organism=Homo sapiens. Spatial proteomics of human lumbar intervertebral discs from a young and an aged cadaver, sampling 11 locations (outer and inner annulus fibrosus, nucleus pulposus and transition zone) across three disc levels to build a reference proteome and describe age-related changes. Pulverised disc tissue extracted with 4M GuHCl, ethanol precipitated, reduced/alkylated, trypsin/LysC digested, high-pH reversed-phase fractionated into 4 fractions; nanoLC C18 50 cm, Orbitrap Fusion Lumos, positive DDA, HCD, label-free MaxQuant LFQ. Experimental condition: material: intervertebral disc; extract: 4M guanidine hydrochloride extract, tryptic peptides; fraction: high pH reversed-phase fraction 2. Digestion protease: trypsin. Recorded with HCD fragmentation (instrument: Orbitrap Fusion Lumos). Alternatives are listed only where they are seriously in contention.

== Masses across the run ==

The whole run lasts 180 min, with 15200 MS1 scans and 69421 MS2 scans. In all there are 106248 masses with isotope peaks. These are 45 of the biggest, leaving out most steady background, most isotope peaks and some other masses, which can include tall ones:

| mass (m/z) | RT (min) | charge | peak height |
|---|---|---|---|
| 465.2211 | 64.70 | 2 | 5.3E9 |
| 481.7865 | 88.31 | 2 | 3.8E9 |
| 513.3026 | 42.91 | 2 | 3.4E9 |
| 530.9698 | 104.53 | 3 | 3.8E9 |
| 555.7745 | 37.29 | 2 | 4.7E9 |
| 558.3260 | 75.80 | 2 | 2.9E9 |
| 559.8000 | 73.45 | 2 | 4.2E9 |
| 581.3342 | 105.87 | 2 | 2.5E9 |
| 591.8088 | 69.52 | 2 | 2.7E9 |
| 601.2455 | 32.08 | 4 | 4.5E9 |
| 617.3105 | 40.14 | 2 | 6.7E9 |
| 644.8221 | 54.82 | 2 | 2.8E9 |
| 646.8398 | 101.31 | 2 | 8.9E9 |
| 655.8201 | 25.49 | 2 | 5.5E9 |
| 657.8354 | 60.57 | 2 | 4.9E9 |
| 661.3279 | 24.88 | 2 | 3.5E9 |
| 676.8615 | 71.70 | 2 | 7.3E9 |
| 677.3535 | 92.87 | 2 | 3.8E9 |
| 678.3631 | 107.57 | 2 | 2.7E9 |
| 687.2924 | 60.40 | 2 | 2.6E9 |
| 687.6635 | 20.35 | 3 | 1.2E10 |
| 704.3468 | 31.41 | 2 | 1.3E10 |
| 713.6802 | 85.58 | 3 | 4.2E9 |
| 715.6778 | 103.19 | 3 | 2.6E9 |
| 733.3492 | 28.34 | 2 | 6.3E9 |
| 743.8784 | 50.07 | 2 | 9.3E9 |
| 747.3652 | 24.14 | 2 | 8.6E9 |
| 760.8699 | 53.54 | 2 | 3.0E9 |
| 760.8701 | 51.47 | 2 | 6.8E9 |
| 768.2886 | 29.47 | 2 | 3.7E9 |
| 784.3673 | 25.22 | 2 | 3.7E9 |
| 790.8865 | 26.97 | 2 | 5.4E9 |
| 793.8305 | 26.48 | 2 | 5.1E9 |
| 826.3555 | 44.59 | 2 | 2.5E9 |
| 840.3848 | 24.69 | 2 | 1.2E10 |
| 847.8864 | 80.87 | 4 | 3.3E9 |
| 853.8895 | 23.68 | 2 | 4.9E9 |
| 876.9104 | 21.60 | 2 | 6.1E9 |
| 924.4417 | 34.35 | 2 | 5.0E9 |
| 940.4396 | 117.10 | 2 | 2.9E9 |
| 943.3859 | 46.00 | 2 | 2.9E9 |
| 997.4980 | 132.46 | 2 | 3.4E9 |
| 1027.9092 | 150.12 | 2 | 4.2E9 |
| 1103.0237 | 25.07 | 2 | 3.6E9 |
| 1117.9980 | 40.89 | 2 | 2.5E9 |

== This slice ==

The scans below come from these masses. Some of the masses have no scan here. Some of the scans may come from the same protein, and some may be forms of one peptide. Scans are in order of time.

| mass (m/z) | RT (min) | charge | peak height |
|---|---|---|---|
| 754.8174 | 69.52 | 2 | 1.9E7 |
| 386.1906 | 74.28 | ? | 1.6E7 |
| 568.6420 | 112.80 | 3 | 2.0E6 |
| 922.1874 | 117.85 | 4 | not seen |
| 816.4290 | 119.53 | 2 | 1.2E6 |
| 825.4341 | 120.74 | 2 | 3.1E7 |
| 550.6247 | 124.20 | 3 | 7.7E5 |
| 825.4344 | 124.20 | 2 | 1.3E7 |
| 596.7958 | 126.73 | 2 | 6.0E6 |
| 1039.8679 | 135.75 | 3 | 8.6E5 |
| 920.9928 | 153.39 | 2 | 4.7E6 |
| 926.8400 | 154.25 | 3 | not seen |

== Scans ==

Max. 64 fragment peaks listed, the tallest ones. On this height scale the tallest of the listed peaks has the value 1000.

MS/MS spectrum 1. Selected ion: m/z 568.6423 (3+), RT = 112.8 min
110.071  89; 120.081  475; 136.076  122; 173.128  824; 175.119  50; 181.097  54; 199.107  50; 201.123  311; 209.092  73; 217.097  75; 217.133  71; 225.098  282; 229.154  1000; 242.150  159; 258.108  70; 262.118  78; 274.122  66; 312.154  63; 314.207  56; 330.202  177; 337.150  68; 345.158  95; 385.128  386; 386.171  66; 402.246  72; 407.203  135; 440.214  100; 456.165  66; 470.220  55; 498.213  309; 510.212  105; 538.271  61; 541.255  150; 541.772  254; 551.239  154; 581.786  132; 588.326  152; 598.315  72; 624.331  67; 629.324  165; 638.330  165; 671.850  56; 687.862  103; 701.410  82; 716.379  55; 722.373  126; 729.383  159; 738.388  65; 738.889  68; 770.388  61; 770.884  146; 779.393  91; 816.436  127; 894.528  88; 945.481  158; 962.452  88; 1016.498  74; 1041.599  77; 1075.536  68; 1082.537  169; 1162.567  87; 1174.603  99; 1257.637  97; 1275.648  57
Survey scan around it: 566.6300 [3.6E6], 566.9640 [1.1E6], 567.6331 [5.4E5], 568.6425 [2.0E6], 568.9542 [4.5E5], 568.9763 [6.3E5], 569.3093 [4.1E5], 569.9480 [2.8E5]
Candidates, best first:
- SILQMSLDHHIVTPL (confidence 0.80)
Marked peaks:
110.071  89 [immonium H]; 120.081  475 [?]; 136.076  122 [?]; 173.128  824 [a2]; 175.119  50 [?]; 181.097  54 [?]; 199.107  50 [?]; 201.123  311 [b2]; 209.092  73 [?]; 217.097  75 [?]; 217.133  71 [?]; 225.098  282 [?]; 229.154  1000 [y2]; 242.150  159 [?]; 258.108  70 [?]; 262.118  78 [?]; 274.122  66 [?]; 312.154  63 [?]; 314.207  56 [b3]; 330.202  177 [y3]; 337.150  68 [?]; 345.158  95 [?]; 385.128  386 [?]; 386.171  66 [?]; 402.246  72 [?]; 407.203  135 [?]; 440.214  100 [?]; 456.165  66 [?]; 470.220  55 [?]; 498.213  309 [?]; 510.212  105 [?]; 538.271  61 [?]; 541.255  150 [?]; 541.772  254 [?]; 551.239  154 [?]; 581.786  132 [b10^2]; 588.326  152 [?]; 598.315  72 [?]; 624.331  67 [?]; 629.324  165 [b11-H2O^2]; 638.330  165 [b11^2]; 671.850  56 [?]; 687.862  103 [b12^2]; 701.410  82 [?]; 716.379  55 [?]; 722.373  126 [?]; 729.383  159 [b13-H2O^2]; 738.388  65 [b13^2]; 738.889  68 [b13^2 isotope]; 770.388  61 [?]; 770.884  146 [?]; 779.393  91 [?]; 816.436  127 [?]; 894.528  88 [?]; 945.481  158 [?]; 962.452  88 [?]; 1016.498  74 [?]; 1041.599  77 [?]; 1075.536  68 [?]; 1082.537  169 [?]; 1162.567  87 [b10]; 1174.603  99 [?]; 1257.637  97 [b11-H2O]; 1275.648  57 [b11]

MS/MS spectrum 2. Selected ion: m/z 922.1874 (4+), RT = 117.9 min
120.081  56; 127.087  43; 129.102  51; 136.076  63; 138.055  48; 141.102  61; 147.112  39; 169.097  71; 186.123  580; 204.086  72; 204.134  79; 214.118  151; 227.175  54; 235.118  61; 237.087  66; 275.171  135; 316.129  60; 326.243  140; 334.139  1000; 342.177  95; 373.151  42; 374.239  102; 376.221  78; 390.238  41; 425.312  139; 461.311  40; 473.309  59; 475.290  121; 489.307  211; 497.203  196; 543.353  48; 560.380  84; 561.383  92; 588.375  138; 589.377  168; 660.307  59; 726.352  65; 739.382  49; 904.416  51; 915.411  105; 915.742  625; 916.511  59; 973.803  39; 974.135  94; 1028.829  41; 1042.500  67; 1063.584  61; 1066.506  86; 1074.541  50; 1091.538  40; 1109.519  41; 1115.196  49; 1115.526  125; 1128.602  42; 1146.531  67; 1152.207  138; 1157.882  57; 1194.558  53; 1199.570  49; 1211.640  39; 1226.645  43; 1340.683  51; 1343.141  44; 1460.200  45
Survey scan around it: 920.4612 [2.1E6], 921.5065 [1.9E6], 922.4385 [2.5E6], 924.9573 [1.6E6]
Candidates, best first:
- NVQFNYPHTSVTDVTQN[Deamidated]NFHNYFGGSEIVVAGK with an M+1 precursor (confidence 0.80)
Marked peaks:
120.081  56 [immonium F]; 127.087  43 [?]; 129.102  51 [y1-H2O]; 136.076  63 [immonium Y]; 138.055  48 [?]; 141.102  61 [?]; 147.112  39 [y1]; 169.097  71 [?]; 186.123  580 [a2]; 204.086  72 [?]; 204.134  79 [y2]; 214.118  151 [b2]; 227.175  54 [?]; 235.118  61 [?]; 237.087  66 [?]; 275.171  135 [y3]; 316.129  60 [?]; 326.243  140 [?]; 334.139  1000 [?]; 342.177  95 [b3]; 373.151  42 [?]; 374.239  102 [y4]; 376.221  78 [?]; 390.238  41 [?]; 425.312  139 [?]; 461.311  40 [?]; 473.309  59 [y5]; 475.290  121 [?]; 489.307  211 [?]; 497.203  196 [?]; 543.353  48 [?]; 560.380  84 [?]; 561.383  92 [?]; 588.375  138 [?]; 589.377  168 [?]; 660.307  59 [?]; 726.352  65 [?]; 739.382  49 [y14^2]; 904.416  51 [?]; 915.411  105 [?]; 915.742  625 [?]; 916.511  59 [y10]; 973.803  39 [y27^3]; 974.135  94 [y27^3 isotope]; 1028.829  41 [?]; 1042.500  67 [?]; 1063.584  61 [y11]; 1066.506  86 [?]; 1074.541  50 [?]; 1091.538  40 [y20^2]; 1109.519  41 [?]; 1115.196  49 [y30^3]; 1115.526  125 [y30^3 isotope]; 1128.602  42 [?]; 1146.531  67 [?]; 1152.207  138 [?]; 1157.882  57 [y31^3]; 1194.558  53 [?]; 1199.570  49 [y22^2]; 1211.640  39 [?]; 1226.645  43 [y12]; 1340.683  51 [y13]; 1343.141  44 [y25^2]; 1460.200  45 [y27^2]

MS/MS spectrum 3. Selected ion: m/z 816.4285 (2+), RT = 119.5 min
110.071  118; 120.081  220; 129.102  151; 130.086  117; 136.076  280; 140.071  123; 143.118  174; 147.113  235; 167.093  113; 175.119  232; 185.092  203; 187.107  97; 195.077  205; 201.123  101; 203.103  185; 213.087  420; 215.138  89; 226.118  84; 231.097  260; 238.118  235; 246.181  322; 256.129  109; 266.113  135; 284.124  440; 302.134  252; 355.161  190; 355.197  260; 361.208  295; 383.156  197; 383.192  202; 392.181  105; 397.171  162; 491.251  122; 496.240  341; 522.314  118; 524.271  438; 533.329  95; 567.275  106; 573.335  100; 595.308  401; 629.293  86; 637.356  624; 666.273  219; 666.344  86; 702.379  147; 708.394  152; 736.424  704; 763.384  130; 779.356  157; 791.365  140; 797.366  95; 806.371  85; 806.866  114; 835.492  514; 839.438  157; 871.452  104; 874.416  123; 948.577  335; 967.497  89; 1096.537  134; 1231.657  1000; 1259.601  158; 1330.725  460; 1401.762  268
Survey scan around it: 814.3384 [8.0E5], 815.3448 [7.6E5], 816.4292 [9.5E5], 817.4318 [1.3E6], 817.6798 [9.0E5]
Candidates, best first:
- ETAVD[Dehydrated]GELVVLYDVK (confidence 0.55)
- ETAVDGE[Dehydrated]LVVLYDVK (confidence 0.30)
The fragments leave the site open.
Marked peaks for the leading candidate:
110.071  118 [?]; 120.081  220 [?]; 129.102  151 [y1-H2O]; 130.086  117 [y1-NH3]; 136.076  280 [immonium Y]; 140.071  123 [?]; 143.118  174 [?]; 147.113  235 [y1]; 167.093  113 [?]; 175.119  232 [?]; 185.092  203 [?]; 187.107  97 [?]; 195.077  205 [?]; 201.123  101 [?]; 203.103  185 [a2]; 213.087  420 [b2-H2O]; 215.138  89 [?]; 226.118  84 [?]; 231.097  260 [b2]; 238.118  235 [?]; 246.181  322 [y2]; 256.129  109 [?]; 266.113  135 [?]; 284.124  440 [b3-H2O]; 302.134  252 [b3]; 355.161  190 [?]; 355.197  260 [?]; 361.208  295 [y3]; 383.156  197 [internal-VD[Dehydrated]GE]; 383.192  202 [b4-H2O]; 392.181  105 [internal-LYD]; 397.171  162 [internal-D[Dehydrated]GEL]; 491.251  122 [internal-VLYD]; 496.240  341 [?]; 522.314  118 [?]; 524.271  438 [y4]; 533.329  95 [?]; 567.275  106 [?]; 573.335  100 [?]; 595.308  401 [?]; 629.293  86 [?]; 637.356  624 [y5]; 666.273  219 [b7-H2O]; 666.344  86 [?]; 702.379  147 [?]; 708.394  152 [?]; 736.424  704 [y6]; 763.384  130 [?]; 779.356  157 [b8-H2O]; 791.365  140 [?]; 797.366  95 [b8]; 806.371  85 [?]; 806.866  114 [?]; 835.492  514 [y7]; 839.438  157 [?]; 871.452  104 [?]; 874.416  123 [?]; 948.577  335 [y8]; 967.497  89 [?]; 1096.537  134 [?]; 1231.657  1000 [y11]; 1259.601  158 [?]; 1330.725  460 [y12]; 1401.762  268 [y13]

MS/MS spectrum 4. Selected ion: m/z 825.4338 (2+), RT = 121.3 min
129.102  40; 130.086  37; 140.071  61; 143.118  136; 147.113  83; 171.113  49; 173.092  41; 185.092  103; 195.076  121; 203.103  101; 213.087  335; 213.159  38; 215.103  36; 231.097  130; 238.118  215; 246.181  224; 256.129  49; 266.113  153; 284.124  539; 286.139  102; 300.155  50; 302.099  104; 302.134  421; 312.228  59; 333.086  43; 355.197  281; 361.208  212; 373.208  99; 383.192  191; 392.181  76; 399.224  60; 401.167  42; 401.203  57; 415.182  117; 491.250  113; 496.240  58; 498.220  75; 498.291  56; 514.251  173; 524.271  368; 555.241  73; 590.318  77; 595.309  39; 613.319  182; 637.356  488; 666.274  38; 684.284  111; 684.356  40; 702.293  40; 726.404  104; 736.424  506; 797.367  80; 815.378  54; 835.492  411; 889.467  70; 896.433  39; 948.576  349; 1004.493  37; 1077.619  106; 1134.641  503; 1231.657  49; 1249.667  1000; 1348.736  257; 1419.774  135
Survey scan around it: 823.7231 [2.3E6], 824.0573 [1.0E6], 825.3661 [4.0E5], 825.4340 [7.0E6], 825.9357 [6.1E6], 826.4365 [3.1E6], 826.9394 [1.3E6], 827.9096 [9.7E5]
Candidates, best first:
- ETAVDGELVVLYDVK (confidence 0.99)
Marked peaks:
129.102  40 [y1-H2O]; 130.086  37 [y1-NH3]; 140.071  61 [?]; 143.118  136 [internal-AV-CO]; 147.113  83 [y1]; 171.113  49 [internal-AV]; 173.092  41 [internal-TA]; 185.092  103 [?]; 195.076  121 [?]; 203.103  101 [a2]; 213.087  335 [b2-H2O]; 213.159  38 [internal-LV]; 215.103  36 [internal-VD]; 231.097  130 [b2]; 238.118  215 [?]; 246.181  224 [y2]; 256.129  49 [?]; 266.113  153 [?]; 284.124  539 [b3-H2O]; 286.139  102 [internal-AVD]; 300.155  50 [internal-GEL]; 302.099  104 [internal-DGE]; 302.134  421 [b3]; 312.228  59 [internal-LVV]; 333.086  43 [?]; 355.197  281 [?]; 361.208  212 [y3]; 373.208  99 [a4]; 383.192  191 [b4-H2O]; 392.181  76 [internal-LYD]; 399.224  60 [internal-GELV]; 401.167  42 [internal-VDGE]; 401.203  57 [b4]; 415.182  117 [internal-DGEL]; 491.250  113 [internal-VLYD]; 496.240  58 [?]; 498.220  75 [b5-H2O]; 498.291  56 [?]; 514.251  173 [?]; 524.271  368 [y4]; 555.241  73 [b6-H2O]; 590.318  77 [?]; 595.309  39 [?]; 613.319  182 [?]; 637.356  488 [y5]; 666.274  38 [?]; 684.284  111 [b7-H2O]; 684.356  40 [?]; 702.293  40 [b7]; 726.404  104 [?]; 736.424  506 [y6]; 797.367  80 [b8-H2O]; 815.378  54 [b8]; 835.492  411 [y7]; 889.467  70 [?]; 896.433  39 [b9-H2O]; 948.576  349 [y8]; 1004.493  37 [?]; 1077.619  106 [y9]; 1134.641  503 [y10]; 1231.657  49 [y11-H2O]; 1249.667  1000 [y11]; 1348.736  257 [y12]; 1419.774  135 [y13]

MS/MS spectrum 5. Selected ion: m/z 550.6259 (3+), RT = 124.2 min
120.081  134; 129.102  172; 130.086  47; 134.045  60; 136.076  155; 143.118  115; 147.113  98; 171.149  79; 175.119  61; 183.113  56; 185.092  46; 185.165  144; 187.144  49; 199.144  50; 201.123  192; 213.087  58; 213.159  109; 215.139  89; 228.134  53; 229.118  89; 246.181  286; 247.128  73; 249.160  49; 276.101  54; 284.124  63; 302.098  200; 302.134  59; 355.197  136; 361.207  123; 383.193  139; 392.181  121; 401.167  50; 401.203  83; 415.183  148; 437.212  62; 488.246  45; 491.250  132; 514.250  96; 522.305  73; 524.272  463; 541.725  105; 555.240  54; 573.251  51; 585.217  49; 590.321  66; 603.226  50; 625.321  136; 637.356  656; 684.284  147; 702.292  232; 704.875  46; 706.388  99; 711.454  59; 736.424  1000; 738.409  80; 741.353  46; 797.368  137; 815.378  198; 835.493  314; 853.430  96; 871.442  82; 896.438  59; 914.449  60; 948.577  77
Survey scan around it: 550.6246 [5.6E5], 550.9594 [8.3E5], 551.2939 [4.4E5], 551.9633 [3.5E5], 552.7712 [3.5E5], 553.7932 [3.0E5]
Same neutral mass as scan 4, in a different charge state, but 3 min later. The peaks in common include scan 4's y1, y2, y3, y4, y5, y6, y7 and y8.
Candidates, best first:
- ETAVDGELVVLYDVK (confidence 0.99)
Marked peaks:
120.081  134 [?]; 129.102  172 [y1-H2O]; 130.086  47 [y1-NH3]; 134.045  60 [?]; 136.076  155 [immonium Y]; 143.118  115 [?]; 147.113  98 [y1]; 171.149  79 [internal-VV-CO]; 175.119  61 [?]; 183.113  56 [?]; 185.092  46 [?]; 185.165  144 [internal-LV-CO]; 187.144  49 [?]; 199.144  50 [internal-VV]; 201.123  192 [?]; 213.087  58 [b2-H2O]; 213.159  109 [internal-LV]; 215.139  89 [?]; 228.134  53 [?]; 229.118  89 [?]; 246.181  286 [y2]; 247.128  73 [?]; 249.160  49 [?]; 276.101  54 [?]; 284.124  63 [b3-H2O]; 302.098  200 [internal-DGE]; 302.134  59 [b3]; 355.197  136 [?]; 361.207  123 [y3]; 383.193  139 [b4-H2O]; 392.181  121 [internal-LYD]; 401.167  50 [internal-VDGE]; 401.203  83 [b4]; 415.183  148 [internal-DGEL]; 437.212  62 [?]; 488.246  45 [?]; 491.250  132 [internal-VLYD]; 514.250  96 [?]; 522.305  73 [?]; 524.272  463 [y4]; 541.725  105 [?]; 555.240  54 [b6-H2O]; 573.251  51 [b6]; 585.217  49 [?]; 590.321  66 [?]; 603.226  50 [?]; 625.321  136 [?]; 637.356  656 [y5]; 684.284  147 [b7-H2O]; 702.292  232 [b7]; 704.875  46 [?]; 706.388  99 [?]; 711.454  59 [?]; 736.424  1000 [y6]; 738.409  80 [?]; 741.353  46 [?]; 797.368  137 [b8-H2O]; 815.378  198 [b8]; 835.493  314 [y7]; 853.430  96 [?]; 871.442  82 [?]; 896.438  59 [b9-H2O]; 914.449  60 [b9]; 948.577  77 [y8]

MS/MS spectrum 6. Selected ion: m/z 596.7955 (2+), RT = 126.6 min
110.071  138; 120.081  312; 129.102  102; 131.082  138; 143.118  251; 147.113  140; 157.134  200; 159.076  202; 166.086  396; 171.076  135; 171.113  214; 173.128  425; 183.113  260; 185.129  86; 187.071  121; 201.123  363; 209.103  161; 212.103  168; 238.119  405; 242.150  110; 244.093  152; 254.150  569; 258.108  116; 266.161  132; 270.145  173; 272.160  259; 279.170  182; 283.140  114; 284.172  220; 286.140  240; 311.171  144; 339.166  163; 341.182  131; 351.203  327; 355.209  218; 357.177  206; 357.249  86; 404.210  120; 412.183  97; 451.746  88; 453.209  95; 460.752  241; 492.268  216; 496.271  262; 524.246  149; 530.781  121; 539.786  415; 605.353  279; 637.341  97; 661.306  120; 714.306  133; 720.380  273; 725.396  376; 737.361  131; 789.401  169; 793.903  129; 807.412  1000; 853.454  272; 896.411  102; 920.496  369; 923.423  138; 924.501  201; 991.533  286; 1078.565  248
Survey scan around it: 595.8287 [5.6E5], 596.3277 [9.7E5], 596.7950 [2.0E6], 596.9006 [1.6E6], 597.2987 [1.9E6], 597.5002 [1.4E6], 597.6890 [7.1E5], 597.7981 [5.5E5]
Candidates, best first:
- ENIQDNISLF (confidence 0.80)
Marked peaks:
110.071  138 [?]; 120.081  312 [immonium F]; 129.102  102 [?]; 131.082  138 [?]; 143.118  251 [?]; 147.113  140 [?]; 157.134  200 [?]; 159.076  202 [?]; 166.086  396 [y1]; 171.076  135 [?]; 171.113  214 [?]; 173.128  425 [?]; 183.113  260 [?]; 185.129  86 [?]; 187.071  121 [?]; 201.123  363 [?]; 209.103  161 [?]; 212.103  168 [?]; 238.119  405 [?]; 242.150  110 [?]; 244.093  152 [b2]; 254.150  569 [?]; 258.108  116 [?]; 266.161  132 [?]; 270.145  173 [?]; 272.160  259 [?]; 279.170  182 [y2]; 283.140  114 [?]; 284.172  220 [?]; 286.140  240 [?]; 311.171  144 [?]; 339.166  163 [b3-H2O]; 341.182  131 [?]; 351.203  327 [?]; 355.209  218 [?]; 357.177  206 [b3]; 357.249  86 [?]; 404.210  120 [?]; 412.183  97 [?]; 451.746  88 [?]; 453.209  95 [?]; 460.752  241 [?]; 492.268  216 [?]; 496.271  262 [?]; 524.246  149 [?]; 530.781  121 [?]; 539.786  415 [?]; 605.353  279 [?]; 637.341  97 [?]; 661.306  120 [?]; 714.306  133 [b6]; 720.380  273 [?]; 725.396  376 [?]; 737.361  131 [?]; 789.401  169 [?]; 793.903  129 [?]; 807.412  1000 [?]; 853.454  272 [?]; 896.411  102 [b8-H2O]; 920.496  369 [?]; 923.423  138 [?]; 924.501  201 [?]; 991.533  286 [?]; 1078.565  248 [?]

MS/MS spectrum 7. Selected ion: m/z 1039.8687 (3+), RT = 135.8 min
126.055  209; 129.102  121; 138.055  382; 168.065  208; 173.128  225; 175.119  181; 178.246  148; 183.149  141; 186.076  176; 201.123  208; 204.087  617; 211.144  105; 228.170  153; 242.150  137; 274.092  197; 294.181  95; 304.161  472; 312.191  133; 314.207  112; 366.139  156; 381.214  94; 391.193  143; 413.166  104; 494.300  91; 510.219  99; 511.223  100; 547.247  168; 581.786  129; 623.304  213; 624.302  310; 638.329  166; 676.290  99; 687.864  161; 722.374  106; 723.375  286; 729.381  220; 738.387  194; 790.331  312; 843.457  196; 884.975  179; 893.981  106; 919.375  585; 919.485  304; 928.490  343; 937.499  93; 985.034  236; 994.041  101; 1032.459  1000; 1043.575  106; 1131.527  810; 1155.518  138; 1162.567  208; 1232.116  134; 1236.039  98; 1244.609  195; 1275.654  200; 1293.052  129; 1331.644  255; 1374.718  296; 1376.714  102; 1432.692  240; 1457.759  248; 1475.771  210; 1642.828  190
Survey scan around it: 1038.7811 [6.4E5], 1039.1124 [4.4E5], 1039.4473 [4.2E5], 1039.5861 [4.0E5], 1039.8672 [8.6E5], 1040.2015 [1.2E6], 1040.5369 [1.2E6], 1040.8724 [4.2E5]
Candidates, best first:
- SILQMSLDHHIVTPLTSLVIENEAGDER (confidence 0.99)
Marked peaks:
126.055  209 [?]; 129.102  121 [?]; 138.055  382 [?]; 168.065  208 [?]; 173.128  225 [a2]; 175.119  181 [y1]; 178.246  148 [?]; 183.149  141 [internal-PL-CO]; 186.076  176 [?]; 201.123  208 [b2]; 204.087  617 [?]; 211.144  105 [internal-PL]; 228.170  153 [?]; 242.150  137 [internal-LQ]; 274.092  197 [?]; 294.181  95 [internal-TPL-H2O]; 304.161  472 [y2]; 312.191  133 [internal-TPL]; 314.207  112 [b3]; 366.139  156 [?]; 381.214  94 [?]; 391.193  143 [?]; 413.166  104 [?]; 494.300  91 [?]; 510.219  99 [?]; 511.223  100 [?]; 547.247  168 [y5]; 581.786  129 [b10^2]; 623.304  213 [?]; 624.302  310 [?]; 638.329  166 [b11^2]; 676.290  99 [y6]; 687.864  161 [b12^2]; 722.374  106 [?]; 723.375  286 [?]; 729.381  220 [b13-H2O^2]; 738.387  194 [b13^2]; 790.331  312 [y7]; 843.457  196 [b15^2]; 884.975  179 [b16-H2O^2]; 893.981  106 [b16^2]; 919.375  585 [y8]; 919.485  304 [?]; 928.490  343 [b17-H2O^2]; 937.499  93 [b17^2]; 985.034  236 [b18-H2O^2]; 994.041  101 [b18^2]; 1032.459  1000 [y9]; 1043.575  106 [b19^2]; 1131.527  810 [y10]; 1155.518  138 [?]; 1162.567  208 [b10]; 1232.116  134 [?]; 1236.039  98 [?]; 1244.609  195 [y11]; 1275.654  200 [b11]; 1293.052  129 [?]; 1331.644  255 [y12]; 1374.718  296 [b12]; 1376.714  102 [?]; 1432.692  240 [y13]; 1457.759  248 [b13-H2O]; 1475.771  210 [b13]; 1642.828  190 [y15]

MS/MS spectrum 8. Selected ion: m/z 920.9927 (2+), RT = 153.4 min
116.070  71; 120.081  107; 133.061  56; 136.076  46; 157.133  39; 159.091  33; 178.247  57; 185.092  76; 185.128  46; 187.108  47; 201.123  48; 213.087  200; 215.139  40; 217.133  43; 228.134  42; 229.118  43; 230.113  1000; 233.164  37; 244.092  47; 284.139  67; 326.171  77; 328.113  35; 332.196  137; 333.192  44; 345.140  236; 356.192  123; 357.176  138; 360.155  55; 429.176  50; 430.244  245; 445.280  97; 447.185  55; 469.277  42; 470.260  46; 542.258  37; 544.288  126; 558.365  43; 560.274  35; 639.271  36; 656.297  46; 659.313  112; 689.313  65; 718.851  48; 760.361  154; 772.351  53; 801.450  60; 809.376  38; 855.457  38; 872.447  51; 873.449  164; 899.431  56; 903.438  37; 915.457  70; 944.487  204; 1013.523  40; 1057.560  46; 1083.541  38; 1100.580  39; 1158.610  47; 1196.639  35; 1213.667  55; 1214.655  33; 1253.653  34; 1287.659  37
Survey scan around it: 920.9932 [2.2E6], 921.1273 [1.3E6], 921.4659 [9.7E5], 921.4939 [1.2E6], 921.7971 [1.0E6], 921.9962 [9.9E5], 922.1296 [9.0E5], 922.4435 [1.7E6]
Candidates, best first:
- AIFILNEANNLGLLDPN (confidence 0.99)
Marked peaks:
116.070  71 [?]; 120.081  107 [immonium F]; 133.061  56 [y1]; 136.076  46 [?]; 157.133  39 [a2]; 159.091  33 [?]; 178.247  57 [?]; 185.092  76 [?]; 185.128  46 [b2]; 187.108  47 [?]; 201.123  48 [internal-LD-CO]; 213.087  200 [y2-NH3]; 215.139  40 [?]; 217.133  43 [?]; 228.134  42 [internal-LN]; 229.118  43 [internal-LD]; 230.113  1000 [y2]; 233.164  37 [?]; 244.092  47 [internal-NE]; 284.139  67 [?]; 326.171  77 [internal-LDP]; 328.113  35 [y3-NH3]; 332.196  137 [b3]; 333.192  44 [?]; 345.140  236 [y3]; 356.192  123 [?]; 357.176  138 [internal-LNE]; 360.155  55 [?]; 429.176  50 [?]; 430.244  245 [?]; 445.280  97 [b4]; 447.185  55 [?]; 469.277  42 [?]; 470.260  46 [internal-ILNE]; 542.258  37 [?]; 544.288  126 [?]; 558.365  43 [b5]; 560.274  35 [?]; 639.271  36 [?]; 656.297  46 [?]; 659.313  112 [?]; 689.313  65 [?]; 718.851  48 [?]; 760.361  154 [?]; 772.351  53 [?]; 801.450  60 [b7]; 809.376  38 [?]; 855.457  38 [y8]; 872.447  51 [?]; 873.449  164 [?]; 899.431  56 [?]; 903.438  37 [?]; 915.457  70 [?]; 944.487  204 [?]; 1013.523  40 [?]; 1057.560  46 [?]; 1083.541  38 [b10-NH3]; 1100.580  39 [b10]; 1158.610  47 [?]; 1196.639  35 [b11-NH3]; 1213.667  55 [b11]; 1214.655  33 [?]; 1253.653  34 [b12-NH3]; 1287.659  37 [?]

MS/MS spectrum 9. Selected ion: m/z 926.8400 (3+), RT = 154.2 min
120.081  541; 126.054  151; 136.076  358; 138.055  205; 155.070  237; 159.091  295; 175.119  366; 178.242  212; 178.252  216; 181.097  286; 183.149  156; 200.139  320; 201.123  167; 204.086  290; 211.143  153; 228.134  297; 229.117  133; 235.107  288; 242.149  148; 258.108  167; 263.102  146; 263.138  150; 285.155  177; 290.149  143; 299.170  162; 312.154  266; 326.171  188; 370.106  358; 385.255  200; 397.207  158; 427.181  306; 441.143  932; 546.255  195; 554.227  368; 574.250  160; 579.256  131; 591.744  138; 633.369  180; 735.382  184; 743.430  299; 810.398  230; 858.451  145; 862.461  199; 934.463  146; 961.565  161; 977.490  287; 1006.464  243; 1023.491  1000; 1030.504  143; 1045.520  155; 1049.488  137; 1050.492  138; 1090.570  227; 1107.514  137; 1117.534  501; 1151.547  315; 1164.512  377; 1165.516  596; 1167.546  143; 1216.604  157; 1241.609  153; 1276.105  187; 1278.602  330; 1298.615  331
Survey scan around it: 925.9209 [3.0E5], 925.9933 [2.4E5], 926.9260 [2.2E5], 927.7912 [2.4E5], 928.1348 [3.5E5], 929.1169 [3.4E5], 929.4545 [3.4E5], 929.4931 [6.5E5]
Candidates, best first:
- NLGLLDPNSVSLIILVSDGDPTVGELK (confidence 0.85)
Marked peaks:
120.081  541 [?]; 126.054  151 [?]; 136.076  358 [?]; 138.055  205 [?]; 155.070  237 [?]; 159.091  295 [?]; 175.119  366 [?]; 178.242  212 [?]; 178.252  216 [?]; 181.097  286 [?]; 183.149  156 [?]; 200.139  320 [a2]; 201.123  167 [?]; 204.086  290 [?]; 211.143  153 [?]; 228.134  297 [b2]; 229.117  133 [?]; 235.107  288 [?]; 242.149  148 [?]; 258.108  167 [?]; 263.102  146 [?]; 263.138  150 [?]; 285.155  177 [b3]; 290.149  143 [?]; 299.170  162 [?]; 312.154  266 [?]; 326.171  188 [?]; 370.106  358 [?]; 385.255  200 [?]; 397.207  158 [?]; 427.181  306 [?]; 441.143  932 [?]; 546.255  195 [?]; 554.227  368 [?]; 574.250  160 [?]; 579.256  131 [?]; 591.744  138 [?]; 633.369  180 [?]; 735.382  184 [?]; 743.430  299 [y7]; 810.398  230 [?]; 858.451  145 [y8]; 862.461  199 [?]; 934.463  146 [?]; 961.565  161 [?]; 977.490  287 [?]; 1006.464  243 [?]; 1023.491  1000 [?]; 1030.504  143 [y10]; 1045.520  155 [?]; 1049.488  137 [?]; 1050.492  138 [?]; 1090.570  227 [?]; 1107.514  137 [?]; 1117.534  501 [y11]; 1151.547  315 [?]; 1164.512  377 [?]; 1165.516  596 [?]; 1167.546  143 [?]; 1216.604  157 [y12]; 1241.609  153 [?]; 1276.105  187 [?]; 1278.602  330 [?]; 1298.615  331 [?]

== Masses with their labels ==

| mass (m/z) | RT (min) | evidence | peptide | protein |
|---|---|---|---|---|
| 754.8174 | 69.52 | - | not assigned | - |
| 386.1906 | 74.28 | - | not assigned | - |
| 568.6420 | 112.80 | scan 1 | SILQMSLDHHIVTPL (uncertain) | ITIH2, if the peptide is right |
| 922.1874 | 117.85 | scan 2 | NVQFNYPHTSVTDVTQN[Deamidated]NFHNYFGGSEIVVAGK with an M+1 precursor (uncertain) | ITIH2, if the peptide is right |
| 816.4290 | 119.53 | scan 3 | ETAVD[Dehydrated]GELVVLYDVK (site uncertain) | ITIH2 |
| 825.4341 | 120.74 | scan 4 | ETAVDGELVVLYDVK | ITIH2 |
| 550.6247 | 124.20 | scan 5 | ETAVDGELVVLYDVK | ITIH2 |
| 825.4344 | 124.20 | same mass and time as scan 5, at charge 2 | ETAVDGELVVLYDVK | ITIH2 |
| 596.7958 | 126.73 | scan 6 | ENIQDNISLF (uncertain) | ITIH2, if the peptide is right |
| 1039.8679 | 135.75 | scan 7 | SILQMSLDHHIVTPLTSLVIENEAGDER | ITIH2 |
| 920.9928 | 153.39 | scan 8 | AIFILNEANNLGLLDPN | ITIH2 |
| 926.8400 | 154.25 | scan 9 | NLGLLDPNSVSLIILVSDGDPTVGELK | ITIH2 |

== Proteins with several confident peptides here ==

- Scans 3, 4, 5, 7, 8 and 9: 4 peptides of Inter-alpha-trypsin inhibitor heavy chain H2 (ITIH2, P19823). These scans cover residues 266-280, 395-430 and 611-638 of its 946 residues. Scans 1, 2 and 6 may belong here too.